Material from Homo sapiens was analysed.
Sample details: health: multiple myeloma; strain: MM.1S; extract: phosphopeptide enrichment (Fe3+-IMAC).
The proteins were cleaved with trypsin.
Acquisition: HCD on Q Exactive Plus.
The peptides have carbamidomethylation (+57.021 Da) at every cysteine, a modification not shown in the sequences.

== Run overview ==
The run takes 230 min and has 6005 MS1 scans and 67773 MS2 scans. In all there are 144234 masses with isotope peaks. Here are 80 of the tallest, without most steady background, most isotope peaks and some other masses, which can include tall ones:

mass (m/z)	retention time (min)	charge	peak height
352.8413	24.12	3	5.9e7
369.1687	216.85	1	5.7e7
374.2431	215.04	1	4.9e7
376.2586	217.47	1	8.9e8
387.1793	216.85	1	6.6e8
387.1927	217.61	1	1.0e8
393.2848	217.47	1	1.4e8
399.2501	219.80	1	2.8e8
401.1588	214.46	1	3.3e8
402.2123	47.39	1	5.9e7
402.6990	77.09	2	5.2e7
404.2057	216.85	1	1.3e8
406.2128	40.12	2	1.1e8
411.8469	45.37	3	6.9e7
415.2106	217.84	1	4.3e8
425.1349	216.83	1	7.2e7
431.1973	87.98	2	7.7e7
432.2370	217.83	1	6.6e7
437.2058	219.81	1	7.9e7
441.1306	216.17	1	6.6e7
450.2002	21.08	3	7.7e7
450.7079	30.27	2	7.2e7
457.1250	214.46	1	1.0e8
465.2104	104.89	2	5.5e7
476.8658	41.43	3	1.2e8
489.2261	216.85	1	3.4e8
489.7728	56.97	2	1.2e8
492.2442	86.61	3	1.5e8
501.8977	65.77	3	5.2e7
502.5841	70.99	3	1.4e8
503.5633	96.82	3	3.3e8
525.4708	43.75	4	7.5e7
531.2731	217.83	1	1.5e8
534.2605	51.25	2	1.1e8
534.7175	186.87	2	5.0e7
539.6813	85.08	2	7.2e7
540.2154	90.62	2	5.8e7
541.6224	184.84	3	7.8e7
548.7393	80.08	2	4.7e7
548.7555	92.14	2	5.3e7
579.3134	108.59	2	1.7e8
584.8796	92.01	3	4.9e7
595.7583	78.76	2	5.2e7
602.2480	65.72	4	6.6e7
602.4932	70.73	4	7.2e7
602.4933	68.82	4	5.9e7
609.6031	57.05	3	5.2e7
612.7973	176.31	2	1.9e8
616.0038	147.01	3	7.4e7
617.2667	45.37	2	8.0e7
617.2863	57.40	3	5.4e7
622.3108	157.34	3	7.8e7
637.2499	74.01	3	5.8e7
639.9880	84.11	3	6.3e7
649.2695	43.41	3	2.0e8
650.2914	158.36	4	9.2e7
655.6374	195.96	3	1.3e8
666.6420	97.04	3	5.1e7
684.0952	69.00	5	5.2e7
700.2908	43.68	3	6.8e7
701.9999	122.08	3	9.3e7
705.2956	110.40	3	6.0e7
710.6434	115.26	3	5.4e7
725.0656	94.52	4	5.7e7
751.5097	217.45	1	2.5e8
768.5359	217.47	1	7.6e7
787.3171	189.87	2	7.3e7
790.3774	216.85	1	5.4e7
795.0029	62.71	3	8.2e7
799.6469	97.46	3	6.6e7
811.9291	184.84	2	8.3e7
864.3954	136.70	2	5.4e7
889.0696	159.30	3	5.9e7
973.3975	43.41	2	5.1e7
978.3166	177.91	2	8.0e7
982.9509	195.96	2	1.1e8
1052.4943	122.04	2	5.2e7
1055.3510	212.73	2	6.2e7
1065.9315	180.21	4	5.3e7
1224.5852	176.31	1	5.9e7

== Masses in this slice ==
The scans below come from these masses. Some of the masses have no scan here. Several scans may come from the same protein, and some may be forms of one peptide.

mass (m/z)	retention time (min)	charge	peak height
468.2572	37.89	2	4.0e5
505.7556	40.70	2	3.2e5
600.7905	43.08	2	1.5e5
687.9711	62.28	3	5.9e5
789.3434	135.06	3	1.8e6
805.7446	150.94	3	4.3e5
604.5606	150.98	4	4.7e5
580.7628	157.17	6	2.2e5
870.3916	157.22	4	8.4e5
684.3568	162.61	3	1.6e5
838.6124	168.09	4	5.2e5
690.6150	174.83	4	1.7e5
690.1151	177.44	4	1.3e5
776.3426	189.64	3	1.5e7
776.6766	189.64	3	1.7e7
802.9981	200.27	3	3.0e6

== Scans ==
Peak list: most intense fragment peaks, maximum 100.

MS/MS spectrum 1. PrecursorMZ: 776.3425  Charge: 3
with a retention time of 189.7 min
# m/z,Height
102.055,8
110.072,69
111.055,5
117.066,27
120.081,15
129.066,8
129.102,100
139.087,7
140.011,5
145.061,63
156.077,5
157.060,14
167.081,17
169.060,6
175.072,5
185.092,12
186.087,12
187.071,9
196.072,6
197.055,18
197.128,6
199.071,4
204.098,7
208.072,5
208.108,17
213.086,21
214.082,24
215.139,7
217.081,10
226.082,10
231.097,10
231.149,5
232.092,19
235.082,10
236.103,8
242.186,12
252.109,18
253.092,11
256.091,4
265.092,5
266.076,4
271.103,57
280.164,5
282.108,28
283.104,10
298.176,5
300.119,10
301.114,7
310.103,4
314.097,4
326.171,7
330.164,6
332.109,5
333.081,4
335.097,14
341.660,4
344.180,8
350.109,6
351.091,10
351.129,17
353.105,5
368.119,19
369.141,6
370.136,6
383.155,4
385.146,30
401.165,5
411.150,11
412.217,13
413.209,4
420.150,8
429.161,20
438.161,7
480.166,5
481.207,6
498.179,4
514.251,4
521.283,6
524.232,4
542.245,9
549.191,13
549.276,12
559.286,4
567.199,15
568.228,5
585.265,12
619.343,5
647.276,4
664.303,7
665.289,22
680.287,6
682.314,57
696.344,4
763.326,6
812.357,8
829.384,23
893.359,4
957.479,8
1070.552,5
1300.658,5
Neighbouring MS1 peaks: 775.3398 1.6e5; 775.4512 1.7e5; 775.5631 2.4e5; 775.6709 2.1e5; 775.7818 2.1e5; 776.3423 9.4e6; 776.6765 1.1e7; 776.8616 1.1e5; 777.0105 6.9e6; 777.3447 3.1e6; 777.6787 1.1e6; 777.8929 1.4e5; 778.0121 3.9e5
Sequence: SGSSS[Phospho]PDSEITELKFPSINHD
Match probability: 55%
Alternatives: SGSSSPDS[Phospho]EITELKFPSINHD - 20%; SGSS[Phospho]SPDSEITELKFPSINHD - 15%
Protein: CTP synthase 1 (CTPS1, P17812)
Fragment annotation (first sequence): [(271.103, "y2"), (385.146, "y3"), (585.265, "y5"), (682.314, "y6"), (341.660, "y6 2+"), (829.384, "y7"), (957.479, "y8"), (1070.552, "y9"), (1300.658, "y11"), (145.061, "b2"), (232.092, "b3"), (253.092, "y2-H2O"), (368.119, "y3-NH3"), (481.207, "y4-NH3"), (568.228, "y5-NH3"), (664.303, "y6-H2O"), (665.289, "y6-NH3"), (812.357, "y7-NH3"), (214.082, "b3-H2O"), (301.114, "b4-H2O"), (117.066, "a2"), (204.098, "a3"), (157.060, "SS-H2O internal"), (167.081, "PS-H2O internal"), (175.072, "SS internal"), (185.092, "PS internal"), (197.128, "IT-H2O internal"), (199.071, "SE-H2O internal"), (213.086, "PD internal"), (215.139, "IT internal"), (217.081, "SE internal"), (231.097, "TE internal"), (242.186, "LK internal"), (252.109, "NH internal"), (280.164, "PSI-H2O internal"), (282.108, "PDS-H2O internal"), (298.176, "PSI internal"), (300.119, "PDS internal"), (314.097, "DSE-H2O internal"), (326.171, "EIT-H2O internal"), (330.164, "SEI internal"), (332.109, "DSE internal"), (344.180, "EIT internal"), (412.217, "PSIN internal"), (429.161, "PDSE internal"), (542.245, "PDSEI internal"), (549.276, "PSINH internal"), (102.055, "imm E"), (110.072, "imm H"), (120.081, "imm F")]

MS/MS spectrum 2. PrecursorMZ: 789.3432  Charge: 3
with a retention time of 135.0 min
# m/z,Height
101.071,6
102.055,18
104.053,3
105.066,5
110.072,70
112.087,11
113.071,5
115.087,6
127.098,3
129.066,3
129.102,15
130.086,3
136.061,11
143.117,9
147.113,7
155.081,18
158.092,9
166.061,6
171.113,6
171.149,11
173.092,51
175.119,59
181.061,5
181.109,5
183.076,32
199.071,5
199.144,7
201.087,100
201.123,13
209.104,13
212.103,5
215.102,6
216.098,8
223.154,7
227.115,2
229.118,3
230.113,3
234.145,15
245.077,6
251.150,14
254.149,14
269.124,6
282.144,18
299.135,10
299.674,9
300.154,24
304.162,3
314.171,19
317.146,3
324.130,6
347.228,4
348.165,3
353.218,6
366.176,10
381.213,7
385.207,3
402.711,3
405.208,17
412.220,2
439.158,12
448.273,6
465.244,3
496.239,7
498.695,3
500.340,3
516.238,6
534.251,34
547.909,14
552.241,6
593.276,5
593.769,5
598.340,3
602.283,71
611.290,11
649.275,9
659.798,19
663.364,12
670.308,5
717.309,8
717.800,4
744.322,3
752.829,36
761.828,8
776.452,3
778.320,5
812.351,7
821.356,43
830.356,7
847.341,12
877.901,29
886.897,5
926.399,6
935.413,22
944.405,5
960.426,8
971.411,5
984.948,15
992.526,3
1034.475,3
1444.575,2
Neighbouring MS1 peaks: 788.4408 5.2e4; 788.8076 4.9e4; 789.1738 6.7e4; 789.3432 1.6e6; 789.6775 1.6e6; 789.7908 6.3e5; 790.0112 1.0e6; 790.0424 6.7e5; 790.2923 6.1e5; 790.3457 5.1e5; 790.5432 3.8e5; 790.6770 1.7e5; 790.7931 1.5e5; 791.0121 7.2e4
Sequence: EAVVDLHADDSRIS[Phospho]EDETER
Match probability: 90%
Alternatives: EAVVDLHADDS[Phospho]RISEDETER - 10%
Protein: Apoptotic chromatin condensation inducer in the nucleus (ACIN1, Q9UKV3)
Fragment annotation (first sequence): [(175.119, "y1"), (304.162, "y2"), (405.208, "y3"), (534.251, "y4"), (649.275, "y5"), (778.320, "y6"), (201.087, "b2"), (300.154, "b3"), (158.092, "y1-NH3"), (516.238, "y4-H2O"), (847.341, "y7-H3PO4"), (960.426, "y8-H3PO4"), (602.283, "y10-H3PO4 2+"), (659.798, "y11-H3PO4 2+"), (717.309, "y12-H3PO4 2+"), (752.829, "y13-H3PO4 2+"), (821.356, "y14-H3PO4 2+"), (877.901, "y15-H3PO4 2+"), (935.413, "y16-H3PO4 2+"), (984.948, "y17-H3PO4 2+"), (1034.475, "y18-H3PO4 2+"), (183.076, "b2-H2O"), (282.144, "b3-H2O"), (381.213, "b4-H2O"), (496.239, "b5-H2O"), (102.055, "a1"), (173.092, "a2"), (143.117, "AV-CO internal"), (171.113, "AV internal"), (171.149, "VV-CO internal"), (181.109, "HA-CO internal"), (199.144, "VV internal"), (201.123, "DL-CO internal"), (209.104, "HA internal"), (215.102, "VD internal"), (223.154, "LH-CO internal"), (229.118, "DL internal"), (245.077, "ED internal"), (251.150, "LH internal"), (314.171, "VVD internal"), (324.130, "HAD internal"), (366.176, "DLH internal"), (385.207, "AVVD internal"), (439.158, "HADD internal"), (465.244, "VDLH internal"), (110.072, "imm H"), (112.087, "imm R-NH3")]

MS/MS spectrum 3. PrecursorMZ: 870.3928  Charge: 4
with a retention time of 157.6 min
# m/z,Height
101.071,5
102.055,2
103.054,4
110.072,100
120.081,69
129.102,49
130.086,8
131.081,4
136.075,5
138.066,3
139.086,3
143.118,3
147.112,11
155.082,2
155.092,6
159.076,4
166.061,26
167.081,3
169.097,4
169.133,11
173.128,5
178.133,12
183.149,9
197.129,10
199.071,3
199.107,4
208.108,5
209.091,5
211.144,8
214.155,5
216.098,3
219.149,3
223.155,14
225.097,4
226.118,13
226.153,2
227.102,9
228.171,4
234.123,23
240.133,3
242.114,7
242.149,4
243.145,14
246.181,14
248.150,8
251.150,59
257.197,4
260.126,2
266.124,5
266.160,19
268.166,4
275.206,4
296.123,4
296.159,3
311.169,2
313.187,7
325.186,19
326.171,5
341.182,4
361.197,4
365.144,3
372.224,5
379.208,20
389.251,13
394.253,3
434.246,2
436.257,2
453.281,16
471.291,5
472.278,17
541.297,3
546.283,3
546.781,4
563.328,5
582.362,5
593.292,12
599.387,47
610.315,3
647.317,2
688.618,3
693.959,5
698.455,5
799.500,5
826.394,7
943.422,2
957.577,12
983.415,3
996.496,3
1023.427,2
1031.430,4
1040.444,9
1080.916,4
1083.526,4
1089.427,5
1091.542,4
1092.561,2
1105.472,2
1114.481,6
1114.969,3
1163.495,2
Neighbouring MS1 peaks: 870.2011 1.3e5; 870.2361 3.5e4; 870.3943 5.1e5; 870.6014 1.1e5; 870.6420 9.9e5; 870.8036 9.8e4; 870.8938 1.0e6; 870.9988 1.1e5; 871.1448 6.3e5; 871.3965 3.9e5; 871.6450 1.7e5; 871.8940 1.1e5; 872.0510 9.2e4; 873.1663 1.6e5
Sequence: HKKPVNYS[Phospho]QFDHS[Phospho]DSDDDFVSATVPLNKK
Match probability: 25%
Alternatives: HKKPVNYS[Phospho]QFDHSDS[Phospho]DDDFVSATVPLNKK - 25%; HKKPVNYSQFDHS[Phospho]DS[Phospho]DDDFVSATVPLNKK - 20%; HKKPVNY[Phospho]S[Phospho]QFDHSDSDDDFVSATVPLNKK - 10%
Protein: RAD51-associated protein 1 (RAD51AP1, Q96B01), if the peptide is right
Fragment annotation (first sequence): [(147.112, "y1"), (275.206, "y2"), (389.251, "y3"), (599.387, "y5"), (698.455, "y6"), (799.500, "y7"), (957.577, "y9"), (1114.481, "y28 3+"), (266.160, "b2"), (394.253, "b3"), (434.246, "b7 2+"), (1080.916, "b17 2+"), (129.102, "y1-H2O"), (130.086, "y1-NH3"), (257.197, "y2-H2O"), (372.224, "y3-NH3"), (582.362, "y5-NH3"), (248.150, "b2-H2O"), (1089.427, "b18-H3PO4 2+"), (242.114, "SAT-H2O internal"), (260.126, "SAT internal"), (311.169, "PVN internal"), (325.186, "PLN internal"), (453.281, "PLNK internal"), (101.071, "imm Q"), (110.072, "imm H"), (120.081, "imm F"), (136.075, "imm Y")]

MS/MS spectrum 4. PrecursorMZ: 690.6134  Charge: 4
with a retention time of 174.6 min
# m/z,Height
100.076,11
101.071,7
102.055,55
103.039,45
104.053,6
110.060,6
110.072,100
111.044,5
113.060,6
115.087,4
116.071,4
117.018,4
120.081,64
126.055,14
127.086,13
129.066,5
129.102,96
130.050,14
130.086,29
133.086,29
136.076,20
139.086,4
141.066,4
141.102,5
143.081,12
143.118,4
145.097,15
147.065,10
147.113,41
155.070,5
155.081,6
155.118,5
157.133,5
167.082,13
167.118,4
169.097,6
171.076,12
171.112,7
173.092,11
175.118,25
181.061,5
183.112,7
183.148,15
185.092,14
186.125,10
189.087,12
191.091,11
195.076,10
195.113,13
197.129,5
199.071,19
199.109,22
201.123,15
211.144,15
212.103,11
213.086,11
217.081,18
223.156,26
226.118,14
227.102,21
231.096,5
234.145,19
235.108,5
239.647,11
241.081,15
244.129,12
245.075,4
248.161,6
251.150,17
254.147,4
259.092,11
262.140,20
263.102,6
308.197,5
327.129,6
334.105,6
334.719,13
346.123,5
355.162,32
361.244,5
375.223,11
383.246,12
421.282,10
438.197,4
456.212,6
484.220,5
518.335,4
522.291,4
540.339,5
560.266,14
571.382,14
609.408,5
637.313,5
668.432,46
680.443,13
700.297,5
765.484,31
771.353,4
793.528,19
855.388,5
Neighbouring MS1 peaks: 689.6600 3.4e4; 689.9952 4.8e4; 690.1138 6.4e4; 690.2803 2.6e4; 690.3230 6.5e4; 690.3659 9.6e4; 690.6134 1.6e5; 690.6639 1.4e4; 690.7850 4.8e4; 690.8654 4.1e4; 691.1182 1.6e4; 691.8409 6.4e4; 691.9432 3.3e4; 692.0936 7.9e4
Sequence: KKAS[Phospho]LVALPEQTASEEETPPPLLTK selected as M+2
Match probability: 80%
Alternatives: KKAS[Phospho]LVALPEQ[Deamidated]TASEEETPPPLLTK selected as M+1 - 5%
Protein: Apoptotic chromatin condensation inducer in the nucleus (ACIN1, Q9UKV3)
Fragment annotation (first sequence): [(147.113, "y1"), (248.161, "y2"), (361.244, "y3"), (571.382, "y5"), (668.432, "y6"), (334.719, "y6 2+"), (765.484, "y7"), (383.246, "y7 2+"), (129.102, "b2 2+"), (130.086, "y1-NH3"), (116.071, "y2-NH3 2+"), (609.408, "b6-H3PO4"), (680.443, "b7-H3PO4"), (793.528, "b8-H3PO4"), (308.197, "PPL internal"), (346.123, "SEE internal"), (355.162, "PEQ internal"), (421.282, "PPLL internal"), (518.335, "PPPLL internal"), (101.071, "imm Q"), (102.055, "imm E")]

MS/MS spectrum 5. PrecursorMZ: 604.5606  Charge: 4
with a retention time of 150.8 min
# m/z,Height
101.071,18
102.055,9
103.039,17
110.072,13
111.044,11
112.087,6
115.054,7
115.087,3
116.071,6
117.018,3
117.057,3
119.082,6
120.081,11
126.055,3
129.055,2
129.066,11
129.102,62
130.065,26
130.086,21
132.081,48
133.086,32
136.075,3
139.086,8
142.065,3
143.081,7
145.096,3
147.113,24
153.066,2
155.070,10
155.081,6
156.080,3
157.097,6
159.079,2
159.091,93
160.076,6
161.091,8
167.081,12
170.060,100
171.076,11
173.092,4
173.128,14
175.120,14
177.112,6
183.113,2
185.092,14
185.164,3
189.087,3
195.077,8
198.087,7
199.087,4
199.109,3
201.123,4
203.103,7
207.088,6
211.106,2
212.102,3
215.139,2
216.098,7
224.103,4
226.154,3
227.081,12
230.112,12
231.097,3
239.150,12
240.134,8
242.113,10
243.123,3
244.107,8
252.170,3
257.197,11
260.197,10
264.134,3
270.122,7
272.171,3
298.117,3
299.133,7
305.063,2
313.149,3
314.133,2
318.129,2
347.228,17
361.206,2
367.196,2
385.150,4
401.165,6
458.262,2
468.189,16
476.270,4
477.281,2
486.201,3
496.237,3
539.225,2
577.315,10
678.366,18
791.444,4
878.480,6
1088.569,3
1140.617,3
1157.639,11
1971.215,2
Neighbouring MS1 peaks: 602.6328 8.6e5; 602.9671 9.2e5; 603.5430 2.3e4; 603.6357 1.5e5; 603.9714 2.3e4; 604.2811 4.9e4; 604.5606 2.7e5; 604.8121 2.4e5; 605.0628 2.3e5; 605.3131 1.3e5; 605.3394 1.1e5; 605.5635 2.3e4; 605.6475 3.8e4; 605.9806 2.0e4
Sequence: WGASTATTQKKPS[Phospho]ISITTESLK
Match probability: 65%
Alternatives: WGASTAT[Phospho]TQKKPSISITTESLK - 10%; WGASTATT[Phospho]QKKPSISITTESLK - 5%
Protein: Apoptotic chromatin condensation inducer in the nucleus (ACIN1, Q9UKV3), if the peptide is right
Fragment annotation (first sequence): [(147.113, "y1"), (260.197, "y2"), (347.228, "y3"), (476.270, "y4"), (577.315, "y5"), (678.366, "y6"), (791.444, "y7"), (878.480, "y8"), (244.107, "b2"), (129.102, "y1-H2O"), (130.086, "y1-NH3"), (458.262, "y4-H2O"), (1157.639, "y11-H3PO4"), (198.087, "GAS-H2O internal"), (216.098, "GAS internal"), (318.129, "TES internal"), (101.071, "imm Q"), (102.055, "imm E"), (159.091, "imm W")]

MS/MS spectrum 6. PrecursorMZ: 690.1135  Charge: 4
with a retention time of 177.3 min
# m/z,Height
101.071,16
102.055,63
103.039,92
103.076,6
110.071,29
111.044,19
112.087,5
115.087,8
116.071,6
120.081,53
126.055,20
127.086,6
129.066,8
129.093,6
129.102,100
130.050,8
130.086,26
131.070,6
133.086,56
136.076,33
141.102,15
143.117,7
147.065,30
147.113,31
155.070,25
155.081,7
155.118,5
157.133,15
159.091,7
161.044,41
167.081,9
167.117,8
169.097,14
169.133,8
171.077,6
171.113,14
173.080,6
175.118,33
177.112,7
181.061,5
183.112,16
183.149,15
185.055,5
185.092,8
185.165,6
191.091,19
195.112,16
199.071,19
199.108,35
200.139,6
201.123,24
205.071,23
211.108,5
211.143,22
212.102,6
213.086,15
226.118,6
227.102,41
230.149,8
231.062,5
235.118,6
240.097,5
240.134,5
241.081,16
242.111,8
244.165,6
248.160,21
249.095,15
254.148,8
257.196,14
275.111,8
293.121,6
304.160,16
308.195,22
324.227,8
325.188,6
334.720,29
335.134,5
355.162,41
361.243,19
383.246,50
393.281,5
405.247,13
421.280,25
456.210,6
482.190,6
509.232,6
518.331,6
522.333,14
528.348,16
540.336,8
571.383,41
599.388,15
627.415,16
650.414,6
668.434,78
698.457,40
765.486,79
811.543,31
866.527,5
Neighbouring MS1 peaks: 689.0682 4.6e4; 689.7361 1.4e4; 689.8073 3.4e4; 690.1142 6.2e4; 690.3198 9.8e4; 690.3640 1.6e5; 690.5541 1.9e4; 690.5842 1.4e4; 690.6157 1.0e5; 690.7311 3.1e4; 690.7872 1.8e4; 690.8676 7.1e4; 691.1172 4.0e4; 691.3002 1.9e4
Sequence: KKASLVALPEQTAS[Phospho]EEETPPPLLTK
Match probability: 45%
Alternatives: KKASLVALPEQT[Phospho]ASEEETPPPLLTK - 35%; KKASLVALPEQTASEEET[Phospho]PPPLLTK - 15%
Protein: Apoptotic chromatin condensation inducer in the nucleus (ACIN1, Q9UKV3)
Fragment annotation (first sequence): [(147.113, "y1"), (248.160, "y2"), (361.243, "y3"), (571.383, "y5"), (668.434, "y6"), (334.720, "y6 2+"), (765.486, "y7"), (383.246, "y7 2+"), (866.527, "y8"), (257.196, "b2"), (129.102, "b2 2+"), (528.348, "b5"), (627.415, "b6"), (698.457, "b7"), (811.543, "b8"), (130.086, "y1-NH3"), (230.149, "y2-H2O"), (116.071, "y2-NH3 2+"), (650.414, "y6-H2O"), (308.195, "PPL internal"), (324.227, "PLL internal"), (355.162, "PEQ internal"), (405.247, "PPPL internal"), (421.280, "PPLL internal"), (456.210, "PEQT internal"), (518.331, "PPPLL internal"), (101.071, "imm Q"), (102.055, "imm E")]

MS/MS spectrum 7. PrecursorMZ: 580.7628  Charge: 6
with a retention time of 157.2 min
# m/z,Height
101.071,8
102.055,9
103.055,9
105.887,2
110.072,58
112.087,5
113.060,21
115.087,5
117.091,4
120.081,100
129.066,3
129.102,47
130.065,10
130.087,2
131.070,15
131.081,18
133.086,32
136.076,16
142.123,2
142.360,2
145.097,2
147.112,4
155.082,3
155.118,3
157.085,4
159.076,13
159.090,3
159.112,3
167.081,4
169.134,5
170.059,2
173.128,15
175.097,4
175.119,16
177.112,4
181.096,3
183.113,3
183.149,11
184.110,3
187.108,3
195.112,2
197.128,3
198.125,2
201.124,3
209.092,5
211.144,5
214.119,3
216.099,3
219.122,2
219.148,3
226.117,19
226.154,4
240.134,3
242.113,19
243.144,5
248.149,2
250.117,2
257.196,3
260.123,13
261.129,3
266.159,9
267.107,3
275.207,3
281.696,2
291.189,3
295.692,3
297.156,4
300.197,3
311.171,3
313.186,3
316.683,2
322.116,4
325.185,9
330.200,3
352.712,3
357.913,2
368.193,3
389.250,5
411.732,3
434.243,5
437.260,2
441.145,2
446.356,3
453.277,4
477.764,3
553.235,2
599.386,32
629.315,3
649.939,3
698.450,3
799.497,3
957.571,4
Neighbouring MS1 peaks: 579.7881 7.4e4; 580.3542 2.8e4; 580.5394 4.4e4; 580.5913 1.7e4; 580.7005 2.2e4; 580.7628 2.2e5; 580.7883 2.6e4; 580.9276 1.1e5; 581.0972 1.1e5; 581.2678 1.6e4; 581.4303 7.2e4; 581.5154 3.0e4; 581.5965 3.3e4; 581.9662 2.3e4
Sequence: HKKPVNYSQFDHS[Phospho]DS[Phospho]DDDFVSATVPLNKK selected as M+1
Match probability: 40%
Alternatives: HKKPVNYS[Phospho]QFDHS[Phospho]DSDDDFVSATVPLNKK selected as M+1 - 20%; HKKPVNYS[Phospho]QFDHSDS[Phospho]DDDFVSATVPLNKK selected as M+1 - 20%
Protein: RAD51-associated protein 1 (RAD51AP1, Q96B01), if the peptide is right
Fragment annotation (first sequence): [(147.112, "y1"), (275.207, "y2"), (389.250, "y3"), (599.386, "y5"), (300.197, "y5 2+"), (698.450, "y6"), (799.497, "y7"), (957.571, "y9"), (266.159, "b2"), (295.692, "b5 2+"), (352.712, "b6 2+"), (434.243, "b7 2+"), (477.764, "b8 2+"), (129.102, "y1-H2O"), (130.087, "y1-NH3"), (257.196, "y2-H2O"), (248.149, "b2-H2O"), (242.113, "SAT-H2O internal"), (260.123, "SAT internal"), (311.171, "PVN internal"), (325.185, "PLN internal"), (453.277, "PLNK internal"), (101.071, "imm Q"), (110.072, "imm H"), (120.081, "imm F"), (136.076, "imm Y")]

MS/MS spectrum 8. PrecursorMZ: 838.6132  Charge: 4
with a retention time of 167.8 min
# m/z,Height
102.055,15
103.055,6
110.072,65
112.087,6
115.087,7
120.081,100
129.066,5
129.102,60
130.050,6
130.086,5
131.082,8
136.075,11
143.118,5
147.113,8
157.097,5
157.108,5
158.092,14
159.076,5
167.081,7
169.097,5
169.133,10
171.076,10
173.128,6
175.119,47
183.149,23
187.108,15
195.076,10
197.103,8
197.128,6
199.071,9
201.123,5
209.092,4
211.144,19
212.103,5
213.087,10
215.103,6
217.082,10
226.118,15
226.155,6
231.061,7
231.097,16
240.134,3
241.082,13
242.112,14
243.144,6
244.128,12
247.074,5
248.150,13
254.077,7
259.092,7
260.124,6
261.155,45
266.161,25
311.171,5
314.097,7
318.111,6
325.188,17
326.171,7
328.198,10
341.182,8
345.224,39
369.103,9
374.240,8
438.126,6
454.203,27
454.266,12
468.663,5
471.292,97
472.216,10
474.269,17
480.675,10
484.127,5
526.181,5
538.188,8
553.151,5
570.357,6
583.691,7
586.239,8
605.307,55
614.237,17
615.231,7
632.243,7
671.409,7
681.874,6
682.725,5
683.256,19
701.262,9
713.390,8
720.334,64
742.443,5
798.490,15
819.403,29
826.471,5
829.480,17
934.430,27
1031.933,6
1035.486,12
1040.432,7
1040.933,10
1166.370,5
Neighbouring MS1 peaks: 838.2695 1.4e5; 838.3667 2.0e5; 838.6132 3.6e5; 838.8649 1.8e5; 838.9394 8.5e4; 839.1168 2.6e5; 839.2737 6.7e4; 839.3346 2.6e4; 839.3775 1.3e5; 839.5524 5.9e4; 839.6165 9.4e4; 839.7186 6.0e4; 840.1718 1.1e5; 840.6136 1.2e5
Sequence: HKKPVNY[Phospho]S[Phospho]QFDHSDSDDDFVSATVPLNK selected as M+1
Match probability: 30%
Alternatives: HKKPVN[Deamidated]YS[Phospho]QFDHS[Phospho]DSDDDFVSATVPLNK - 10%; HKKPVNYS[Phospho]QFDHS[Phospho]DSDDDFVSATVPLNK selected as M+1 - 10%; HKKPVNY[Phospho]SQFDHS[Phospho]DSDDDFVSATVPLNK selected as M+1 - 10%
Protein: RAD51-associated protein 1 (RAD51AP1, Q96B01), if the peptide is right
Fragment annotation (first sequence): [(147.113, "y1"), (261.155, "y2"), (131.082, "y2 2+"), (374.240, "y3"), (471.292, "y4"), (570.357, "y5"), (671.409, "y6"), (742.443, "y7"), (829.480, "y8"), (266.161, "b2"), (129.102, "y1-H2O"), (130.086, "y1-NH3"), (243.144, "y2-H2O"), (244.128, "y2-NH3"), (454.266, "y4-NH3"), (248.150, "b2-H2O"), (242.112, "SAT-H2O internal"), (260.124, "SAT internal"), (311.171, "PVN internal"), (325.188, "PLN internal"), (110.072, "imm H"), (120.081, "imm F"), (136.075, "imm Y")]

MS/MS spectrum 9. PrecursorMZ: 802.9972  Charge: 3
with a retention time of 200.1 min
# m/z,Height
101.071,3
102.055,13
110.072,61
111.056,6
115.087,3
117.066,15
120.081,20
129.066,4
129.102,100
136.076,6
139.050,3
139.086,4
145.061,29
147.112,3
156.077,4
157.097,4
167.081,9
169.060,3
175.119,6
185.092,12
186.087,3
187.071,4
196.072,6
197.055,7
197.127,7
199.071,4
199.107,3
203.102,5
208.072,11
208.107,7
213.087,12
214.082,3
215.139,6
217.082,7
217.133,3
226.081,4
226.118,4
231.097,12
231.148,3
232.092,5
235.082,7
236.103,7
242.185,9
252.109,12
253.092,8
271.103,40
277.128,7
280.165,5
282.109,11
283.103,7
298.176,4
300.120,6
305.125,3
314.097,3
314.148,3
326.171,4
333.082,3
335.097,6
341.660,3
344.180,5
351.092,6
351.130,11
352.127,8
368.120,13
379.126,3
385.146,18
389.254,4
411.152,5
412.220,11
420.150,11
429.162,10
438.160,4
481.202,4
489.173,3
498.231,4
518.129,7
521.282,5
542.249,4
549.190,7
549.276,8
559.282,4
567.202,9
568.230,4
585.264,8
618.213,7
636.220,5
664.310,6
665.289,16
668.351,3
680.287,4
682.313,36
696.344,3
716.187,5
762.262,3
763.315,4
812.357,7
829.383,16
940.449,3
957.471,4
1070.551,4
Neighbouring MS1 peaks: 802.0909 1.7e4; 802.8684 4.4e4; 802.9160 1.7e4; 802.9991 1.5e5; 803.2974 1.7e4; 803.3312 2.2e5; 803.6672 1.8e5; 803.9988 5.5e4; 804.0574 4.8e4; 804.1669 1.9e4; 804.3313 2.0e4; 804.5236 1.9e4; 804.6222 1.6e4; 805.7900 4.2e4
Sequence: SGSSS[Phospho]PDSEIT[Phospho]ELKFPSINHD
Match probability: 35%
Alternatives: SGSS[Phospho]S[Phospho]PDSEITELKFPSINHD - 25%; SGSSS[Phospho]PDS[Phospho]EITELKFPSINHD - 20%; SGSS[Phospho]SPDSEIT[Phospho]ELKFPSINHD - 5%
Protein: CTP synthase 1 (CTPS1, P17812)
Fragment annotation (first sequence): [(271.103, "y2"), (385.146, "y3"), (498.231, "y4"), (585.264, "y5"), (682.313, "y6"), (341.660, "y6 2+"), (829.383, "y7"), (957.471, "y8"), (145.061, "b2"), (232.092, "b3"), (253.092, "y2-H2O"), (368.120, "y3-NH3"), (481.202, "y4-NH3"), (568.230, "y5-NH3"), (664.310, "y6-H2O"), (665.289, "y6-NH3"), (812.357, "y7-NH3"), (940.449, "y8-NH3"), (214.082, "b3-H2O"), (117.066, "a2"), (280.165, "PSI-H2O internal"), (282.109, "PDS-H2O internal"), (298.176, "PSI internal"), (300.120, "PDS internal"), (389.254, "LKF internal"), (412.220, "PSIN internal"), (429.162, "PDSE internal"), (542.249, "PDSEI internal"), (549.276, "PSINH internal"), (102.055, "imm E"), (110.072, "imm H"), (120.081, "imm F")]

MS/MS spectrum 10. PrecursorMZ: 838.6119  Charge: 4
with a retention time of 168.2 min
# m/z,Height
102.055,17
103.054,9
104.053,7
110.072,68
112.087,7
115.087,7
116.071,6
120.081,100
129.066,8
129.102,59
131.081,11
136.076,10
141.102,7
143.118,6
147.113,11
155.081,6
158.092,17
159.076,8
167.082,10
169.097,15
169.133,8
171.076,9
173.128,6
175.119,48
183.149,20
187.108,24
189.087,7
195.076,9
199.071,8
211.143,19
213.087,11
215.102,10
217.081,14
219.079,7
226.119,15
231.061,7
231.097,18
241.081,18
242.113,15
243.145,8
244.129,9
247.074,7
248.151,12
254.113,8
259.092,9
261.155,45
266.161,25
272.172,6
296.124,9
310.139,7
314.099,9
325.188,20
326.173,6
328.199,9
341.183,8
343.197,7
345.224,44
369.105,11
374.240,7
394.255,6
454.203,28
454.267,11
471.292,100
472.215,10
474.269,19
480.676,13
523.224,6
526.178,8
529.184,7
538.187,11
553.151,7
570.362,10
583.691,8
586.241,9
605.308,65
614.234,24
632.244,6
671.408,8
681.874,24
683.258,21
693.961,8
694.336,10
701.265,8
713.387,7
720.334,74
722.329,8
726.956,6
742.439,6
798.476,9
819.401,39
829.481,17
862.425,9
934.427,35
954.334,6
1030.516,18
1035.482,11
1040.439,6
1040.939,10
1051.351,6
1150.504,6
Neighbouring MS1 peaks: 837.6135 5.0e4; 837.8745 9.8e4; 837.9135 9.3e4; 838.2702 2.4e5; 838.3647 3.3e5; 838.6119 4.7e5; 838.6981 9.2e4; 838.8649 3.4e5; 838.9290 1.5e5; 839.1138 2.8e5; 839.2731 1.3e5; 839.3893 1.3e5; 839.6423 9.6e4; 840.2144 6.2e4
Sequence: HKKPVN[Deamidated]Y[Phospho]S[Phospho]QFDHSDSDDDFVSATVPLNK
Match probability: 55%
Alternatives: HKKPVNY[Phospho]S[Phospho]Q[Deamidated]FDHSDSDDDFVSATVPLNK - 15%; HKKPVNY[Phospho]S[Phospho]QFDHSDSDDDFVSATVPLNK selected as M+1 - 10%
Protein: RAD51-associated protein 1 (RAD51AP1, Q96B01), if the peptide is right
Fragment annotation (first sequence): [(147.113, "y1"), (261.155, "y2"), (131.081, "y2 2+"), (374.240, "y3"), (471.292, "y4"), (570.362, "y5"), (671.408, "y6"), (742.439, "y7"), (829.481, "y8"), (266.161, "b2"), (394.255, "b3"), (129.102, "y1-H2O"), (243.145, "y2-H2O"), (244.129, "y2-NH3"), (454.267, "y4-NH3"), (248.151, "b2-H2O"), (325.188, "PLN internal"), (110.072, "imm H"), (120.081, "imm F"), (136.076, "imm Y")]

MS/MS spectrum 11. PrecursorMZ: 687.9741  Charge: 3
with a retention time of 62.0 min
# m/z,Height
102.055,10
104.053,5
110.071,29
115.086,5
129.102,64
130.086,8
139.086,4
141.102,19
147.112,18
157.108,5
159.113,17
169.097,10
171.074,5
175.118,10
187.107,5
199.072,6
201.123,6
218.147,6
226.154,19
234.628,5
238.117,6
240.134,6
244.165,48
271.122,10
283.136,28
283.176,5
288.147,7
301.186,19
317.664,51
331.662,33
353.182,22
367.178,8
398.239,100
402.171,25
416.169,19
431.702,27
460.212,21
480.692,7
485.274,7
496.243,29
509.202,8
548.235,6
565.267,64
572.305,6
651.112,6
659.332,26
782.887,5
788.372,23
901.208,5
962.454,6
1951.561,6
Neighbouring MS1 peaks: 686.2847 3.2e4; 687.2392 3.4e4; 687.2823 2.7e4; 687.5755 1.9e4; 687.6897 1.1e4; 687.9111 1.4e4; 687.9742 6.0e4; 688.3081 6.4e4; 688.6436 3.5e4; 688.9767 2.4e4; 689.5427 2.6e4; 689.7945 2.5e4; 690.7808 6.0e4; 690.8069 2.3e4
Sequence: MRAHS[Phospho]PAEGASVESSSPGPK
Match probability: 99%
Protein: Folliculin (FLCN, Q8NFG4)
Fragment annotation: [(147.112, "y1"), (244.165, "y2"), (301.186, "y3"), (398.239, "y4"), (485.274, "y5"), (572.305, "y6"), (659.332, "y7"), (788.372, "y8"), (288.147, "b2"), (496.243, "b4"), (416.169, "b7 2+"), (480.692, "b8 2+"), (509.202, "b9 2+"), (129.102, "y1-H2O"), (130.086, "y1-NH3"), (226.154, "y2-H2O"), (283.176, "y3-H2O"), (234.628, "y5-NH3 2+"), (271.122, "b2-NH3"), (565.267, "b5-H3PO4"), (283.136, "b5-H3PO4 2+"), (331.662, "b6-H3PO4 2+"), (367.178, "b7-H3PO4 2+"), (431.702, "b8-H3PO4 2+"), (460.212, "b9-H3PO4 2+"), (141.102, "PA-CO internal"), (159.113, "SV-CO internal"), (169.097, "PA internal"), (187.107, "SV internal"), (102.055, "imm E"), (104.053, "imm M"), (110.071, "imm H")]

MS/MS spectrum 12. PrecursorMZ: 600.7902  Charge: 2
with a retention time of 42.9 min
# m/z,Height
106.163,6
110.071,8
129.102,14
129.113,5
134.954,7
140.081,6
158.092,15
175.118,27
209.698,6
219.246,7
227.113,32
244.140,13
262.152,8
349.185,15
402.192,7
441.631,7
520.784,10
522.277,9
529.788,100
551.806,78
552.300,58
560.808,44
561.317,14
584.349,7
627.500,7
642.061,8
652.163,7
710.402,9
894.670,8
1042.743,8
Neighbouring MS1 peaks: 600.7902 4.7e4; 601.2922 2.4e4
Sequence: SRQTS[Phospho]LVSSR
Match probability: 55%
Alternatives: SRQT[Phospho]SLVSSR - 20%
Protein: SNW domain-containing protein 1 (SNW1, Q13573), if the peptide is right
Fragment annotation (first sequence): [(175.118, "y1"), (262.152, "y2"), (349.185, "y3"), (244.140, "b2"), (158.092, "y1-NH3"), (227.113, "b2-NH3"), (551.806, "parent-H3PO4 2+"), (129.113, "imm R")]

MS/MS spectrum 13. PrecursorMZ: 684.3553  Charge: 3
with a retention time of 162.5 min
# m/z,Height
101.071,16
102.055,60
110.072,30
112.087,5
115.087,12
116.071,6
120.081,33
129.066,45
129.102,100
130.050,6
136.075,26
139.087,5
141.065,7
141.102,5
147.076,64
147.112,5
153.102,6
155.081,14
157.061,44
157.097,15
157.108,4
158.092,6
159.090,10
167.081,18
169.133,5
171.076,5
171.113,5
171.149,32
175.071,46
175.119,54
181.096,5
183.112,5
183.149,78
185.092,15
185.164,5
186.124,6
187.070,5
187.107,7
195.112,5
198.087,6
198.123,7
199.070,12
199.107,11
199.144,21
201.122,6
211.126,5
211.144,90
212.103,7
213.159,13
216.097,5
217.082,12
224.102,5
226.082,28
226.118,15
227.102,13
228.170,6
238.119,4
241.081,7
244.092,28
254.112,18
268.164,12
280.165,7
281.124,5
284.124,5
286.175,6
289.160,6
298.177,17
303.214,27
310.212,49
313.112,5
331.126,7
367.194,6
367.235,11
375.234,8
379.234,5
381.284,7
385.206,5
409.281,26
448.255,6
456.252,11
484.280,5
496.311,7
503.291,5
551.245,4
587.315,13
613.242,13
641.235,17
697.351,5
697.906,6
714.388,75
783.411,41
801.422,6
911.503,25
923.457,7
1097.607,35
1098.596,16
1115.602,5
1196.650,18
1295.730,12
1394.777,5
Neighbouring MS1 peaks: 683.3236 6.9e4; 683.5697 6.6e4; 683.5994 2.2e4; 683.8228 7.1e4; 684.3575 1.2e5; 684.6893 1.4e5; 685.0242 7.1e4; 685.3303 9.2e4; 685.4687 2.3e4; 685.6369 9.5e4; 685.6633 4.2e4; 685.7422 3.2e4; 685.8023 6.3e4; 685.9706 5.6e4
Sequence: SSSSPLVVVSVKS[Phospho]PNQSLR
Match probability: 98%
Protein: RAD51-associated protein 1 (RAD51AP1, Q96B01)
Fragment annotation: [(175.119, "y1"), (375.234, "y3"), (503.291, "y4"), (714.388, "y6"), (697.351, "y12 2+"), (175.071, "b2"), (157.108, "y1-H2O"), (158.092, "y1-NH3"), (783.411, "y7-H3PO4"), (911.503, "y8-H3PO4"), (456.252, "y8-H3PO4 2+"), (1097.607, "y10-H3PO4"), (1295.730, "y12-H3PO4"), (697.906, "y13-H3PO4 2+"), (157.061, "b2-H2O"), (244.092, "b3-H2O"), (331.126, "b4-H2O"), (147.076, "a2"), (268.164, "VVS-H2O internal"), (280.165, "SPL-H2O internal"), (286.175, "VVS internal"), (298.177, "SPL internal"), (310.212, "PLV internal"), (385.206, "SSPL internal"), (409.281, "PLVV internal"), (101.071, "imm Q"), (112.087, "imm R-NH3")]

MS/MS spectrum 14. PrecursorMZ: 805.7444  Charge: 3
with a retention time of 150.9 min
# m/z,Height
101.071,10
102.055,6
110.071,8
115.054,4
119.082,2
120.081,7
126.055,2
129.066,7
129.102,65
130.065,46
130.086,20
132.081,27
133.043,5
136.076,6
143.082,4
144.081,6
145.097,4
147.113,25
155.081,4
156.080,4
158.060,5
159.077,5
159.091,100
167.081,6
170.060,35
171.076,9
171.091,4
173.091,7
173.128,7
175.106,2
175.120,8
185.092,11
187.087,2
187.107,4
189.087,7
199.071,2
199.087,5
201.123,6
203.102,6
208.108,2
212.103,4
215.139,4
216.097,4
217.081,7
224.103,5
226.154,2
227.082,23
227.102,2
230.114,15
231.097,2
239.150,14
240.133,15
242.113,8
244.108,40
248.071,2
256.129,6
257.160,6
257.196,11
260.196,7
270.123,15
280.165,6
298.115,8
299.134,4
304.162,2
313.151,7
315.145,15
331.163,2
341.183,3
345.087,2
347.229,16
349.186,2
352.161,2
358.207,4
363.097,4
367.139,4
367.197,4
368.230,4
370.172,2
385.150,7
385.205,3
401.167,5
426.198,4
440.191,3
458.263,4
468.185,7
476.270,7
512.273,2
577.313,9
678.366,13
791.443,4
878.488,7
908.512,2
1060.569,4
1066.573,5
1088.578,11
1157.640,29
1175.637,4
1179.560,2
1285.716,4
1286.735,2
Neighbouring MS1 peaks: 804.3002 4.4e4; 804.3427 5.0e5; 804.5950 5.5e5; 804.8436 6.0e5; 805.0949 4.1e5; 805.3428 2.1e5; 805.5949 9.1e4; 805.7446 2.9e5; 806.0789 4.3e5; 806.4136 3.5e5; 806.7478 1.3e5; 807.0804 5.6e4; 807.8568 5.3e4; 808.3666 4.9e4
Sequence: WGASTATTQKKPS[Phospho]ISITTESLK
Match probability: 80%
Alternatives: WGASTATTQKKPSIS[Phospho]ITTESLK - 10%
Protein: Apoptotic chromatin condensation inducer in the nucleus (ACIN1, Q9UKV3)
Fragment annotation (first sequence): [(147.113, "y1"), (260.196, "y2"), (347.229, "y3"), (476.270, "y4"), (577.313, "y5"), (678.366, "y6"), (791.443, "y7"), (878.488, "y8"), (244.108, "b2"), (315.145, "b3"), (129.102, "y1-H2O"), (130.086, "y1-NH3"), (458.263, "y4-H2O"), (1157.640, "y11-H3PO4"), (216.097, "GAS internal"), (313.151, "TTQ-H2O internal"), (331.163, "TTQ internal"), (358.207, "TQK internal"), (101.071, "imm Q"), (102.055, "imm E"), (159.091, "imm W")]

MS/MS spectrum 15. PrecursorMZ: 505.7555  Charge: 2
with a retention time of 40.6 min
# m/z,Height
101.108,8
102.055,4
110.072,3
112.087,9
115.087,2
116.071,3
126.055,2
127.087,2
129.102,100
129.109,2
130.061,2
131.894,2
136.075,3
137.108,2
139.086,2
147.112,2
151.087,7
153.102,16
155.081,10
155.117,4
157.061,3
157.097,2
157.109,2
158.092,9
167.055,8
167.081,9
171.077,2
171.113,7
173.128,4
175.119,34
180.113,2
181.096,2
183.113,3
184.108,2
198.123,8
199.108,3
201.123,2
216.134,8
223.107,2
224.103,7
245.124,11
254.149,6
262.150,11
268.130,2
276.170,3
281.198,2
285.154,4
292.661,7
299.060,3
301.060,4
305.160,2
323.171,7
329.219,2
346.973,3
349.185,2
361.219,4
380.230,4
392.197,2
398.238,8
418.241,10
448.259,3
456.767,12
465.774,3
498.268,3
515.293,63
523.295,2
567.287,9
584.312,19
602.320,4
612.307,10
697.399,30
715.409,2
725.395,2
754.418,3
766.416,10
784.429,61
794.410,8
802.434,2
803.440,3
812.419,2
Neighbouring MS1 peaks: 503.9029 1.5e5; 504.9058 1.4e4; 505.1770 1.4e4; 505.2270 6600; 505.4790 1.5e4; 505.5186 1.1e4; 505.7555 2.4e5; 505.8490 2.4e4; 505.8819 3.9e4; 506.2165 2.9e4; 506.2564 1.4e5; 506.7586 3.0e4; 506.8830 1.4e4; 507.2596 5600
Sequence: KSLS[Phospho]PGVSR
Match probability: 99%
Protein: Apoptotic chromatin condensation inducer in the nucleus (ACIN1, Q9UKV3)
Fragment annotation: [(175.119, "y1"), (262.150, "y2"), (361.219, "y3"), (418.241, "y4"), (515.293, "y5"), (216.134, "b2"), (329.219, "b3"), (157.109, "y1-H2O"), (158.092, "y1-NH3"), (245.124, "y2-NH3"), (498.268, "y5-NH3"), (584.312, "y6-H3PO4"), (292.661, "y6-H3PO4 2+"), (697.399, "y7-H3PO4"), (784.429, "y8-H3PO4"), (198.123, "b2-H2O"), (199.108, "b2-NH3"), (398.238, "b4-H3PO4"), (101.108, "a1"), (456.767, "parent-H3PO4 2+"), (127.087, "PG-CO internal"), (129.102, "GV-CO internal"), (155.081, "PG internal"), (157.097, "GV internal"), (173.128, "SL-CO internal"), (183.113, "SL-H2O internal"), (201.123, "SL internal"), (254.149, "PGV internal"), (112.087, "imm R-NH3")]

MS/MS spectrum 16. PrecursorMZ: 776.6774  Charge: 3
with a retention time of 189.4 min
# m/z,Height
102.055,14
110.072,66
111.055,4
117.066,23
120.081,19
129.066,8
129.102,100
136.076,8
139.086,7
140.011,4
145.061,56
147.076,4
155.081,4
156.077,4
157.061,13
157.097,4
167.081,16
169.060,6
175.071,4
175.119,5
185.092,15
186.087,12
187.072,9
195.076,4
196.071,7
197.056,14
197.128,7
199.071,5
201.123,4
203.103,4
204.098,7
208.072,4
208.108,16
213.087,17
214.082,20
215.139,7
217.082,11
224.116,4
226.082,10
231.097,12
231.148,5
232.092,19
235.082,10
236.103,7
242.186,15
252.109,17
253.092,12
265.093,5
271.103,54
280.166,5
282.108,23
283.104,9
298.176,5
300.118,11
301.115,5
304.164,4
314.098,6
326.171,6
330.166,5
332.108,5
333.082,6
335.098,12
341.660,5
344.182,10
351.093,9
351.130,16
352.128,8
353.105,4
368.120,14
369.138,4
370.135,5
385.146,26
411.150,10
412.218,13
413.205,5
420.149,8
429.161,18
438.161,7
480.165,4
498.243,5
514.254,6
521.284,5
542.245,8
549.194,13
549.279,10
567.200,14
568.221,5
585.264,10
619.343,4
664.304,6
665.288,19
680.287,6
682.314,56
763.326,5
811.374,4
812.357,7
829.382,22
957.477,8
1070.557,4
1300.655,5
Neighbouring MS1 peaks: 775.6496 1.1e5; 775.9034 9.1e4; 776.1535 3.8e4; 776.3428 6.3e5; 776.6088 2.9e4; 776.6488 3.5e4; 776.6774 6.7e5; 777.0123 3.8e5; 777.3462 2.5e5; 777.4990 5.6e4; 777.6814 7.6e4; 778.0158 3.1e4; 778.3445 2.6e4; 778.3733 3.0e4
Sequence: SGSSS[Phospho]PDSEITELKFPSINHD selected as M+1
Match probability: 60%
Alternatives: SGSSSPDS[Phospho]EITELKFPSINHD selected as M+1 - 20%; SGSS[Phospho]SPDSEITELKFPSINHD selected as M+1 - 15%
Protein: CTP synthase 1 (CTPS1, P17812)
Fragment annotation (first sequence): [(271.103, "y2"), (385.146, "y3"), (585.264, "y5"), (682.314, "y6"), (341.660, "y6 2+"), (829.382, "y7"), (957.477, "y8"), (1070.557, "y9"), (1300.655, "y11"), (145.061, "b2"), (232.092, "b3"), (253.092, "y2-H2O"), (368.120, "y3-NH3"), (664.304, "y6-H2O"), (665.288, "y6-NH3"), (811.374, "y7-H2O"), (812.357, "y7-NH3"), (214.082, "b3-H2O"), (301.115, "b4-H2O"), (117.066, "a2"), (204.098, "a3"), (280.166, "PSI-H2O internal"), (282.108, "PDS-H2O internal"), (298.176, "PSI internal"), (300.118, "PDS internal"), (314.098, "DSE-H2O internal"), (326.171, "EIT-H2O internal"), (330.166, "SEI internal"), (332.108, "DSE internal"), (344.182, "EIT internal"), (412.218, "PSIN internal"), (429.161, "PDSE internal"), (542.245, "PDSEI internal"), (549.279, "PSINH internal"), (102.055, "imm E"), (110.072, "imm H"), (120.081, "imm F")]

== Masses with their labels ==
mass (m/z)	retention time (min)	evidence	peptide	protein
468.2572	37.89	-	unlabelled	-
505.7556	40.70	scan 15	KSLS[Phospho]PGVSR	ACIN1
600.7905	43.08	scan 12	SRQTS[Phospho]LVSSR (uncertain)	SNW1, if the peptide is right
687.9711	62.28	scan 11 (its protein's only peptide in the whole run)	MRAHS[Phospho]PAEGASVESSSPGPK	FLCN (rests on one peptide)
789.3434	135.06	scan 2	EAVVDLHADDSRIS[Phospho]EDETER (site uncertain)	ACIN1
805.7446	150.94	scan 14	WGASTATTQKKPS[Phospho]ISITTESLK (site uncertain)	ACIN1
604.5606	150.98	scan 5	WGASTATTQKKPS[Phospho]ISITTESLK (uncertain)	ACIN1, if the peptide is right
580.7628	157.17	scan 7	HKKPVNYSQFDHS[Phospho]DS[Phospho]DDDFVSATVPLNKK selected as M+1 (only a guess)	RAD51AP1, if the peptide is right
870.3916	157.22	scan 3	HKKPVNYS[Phospho]QFDHS[Phospho]DSDDDFVSATVPLNKK (only a guess)	RAD51AP1, if the peptide is right
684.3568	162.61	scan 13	SSSSPLVVVSVKS[Phospho]PNQSLR	RAD51AP1
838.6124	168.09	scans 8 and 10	HKKPVN[Deamidated]Y[Phospho]S[Phospho]QFDHSDSDDDFVSATVPLNK (uncertain)	RAD51AP1, if the peptide is right
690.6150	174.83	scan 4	KKAS[Phospho]LVALPEQTASEEETPPPLLTK selected as M+2 (uncertain)	ACIN1
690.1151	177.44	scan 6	KKASLVALPEQTAS[Phospho]EEETPPPLLTK (site uncertain)	ACIN1
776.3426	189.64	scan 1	SGSSS[Phospho]PDSEITELKFPSINHD (site uncertain)	CTPS1
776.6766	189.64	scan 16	SGSSS[Phospho]PDSEITELKFPSINHD selected as M+1 (site uncertain)	CTPS1
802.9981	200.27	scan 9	SGSSS[Phospho]PDSEIT[Phospho]ELKFPSINHD (site uncertain)	CTPS1

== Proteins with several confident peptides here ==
- Scans 2, 4, 6, 14 and 15: 4 peptides of Apoptotic chromatin condensation inducer in the nucleus (ACIN1, Q9UKV3). These scans cover residues 397-421, 654-662, 851-872 and 885-904 of its 1341 residues. Scan 5 may belong here too.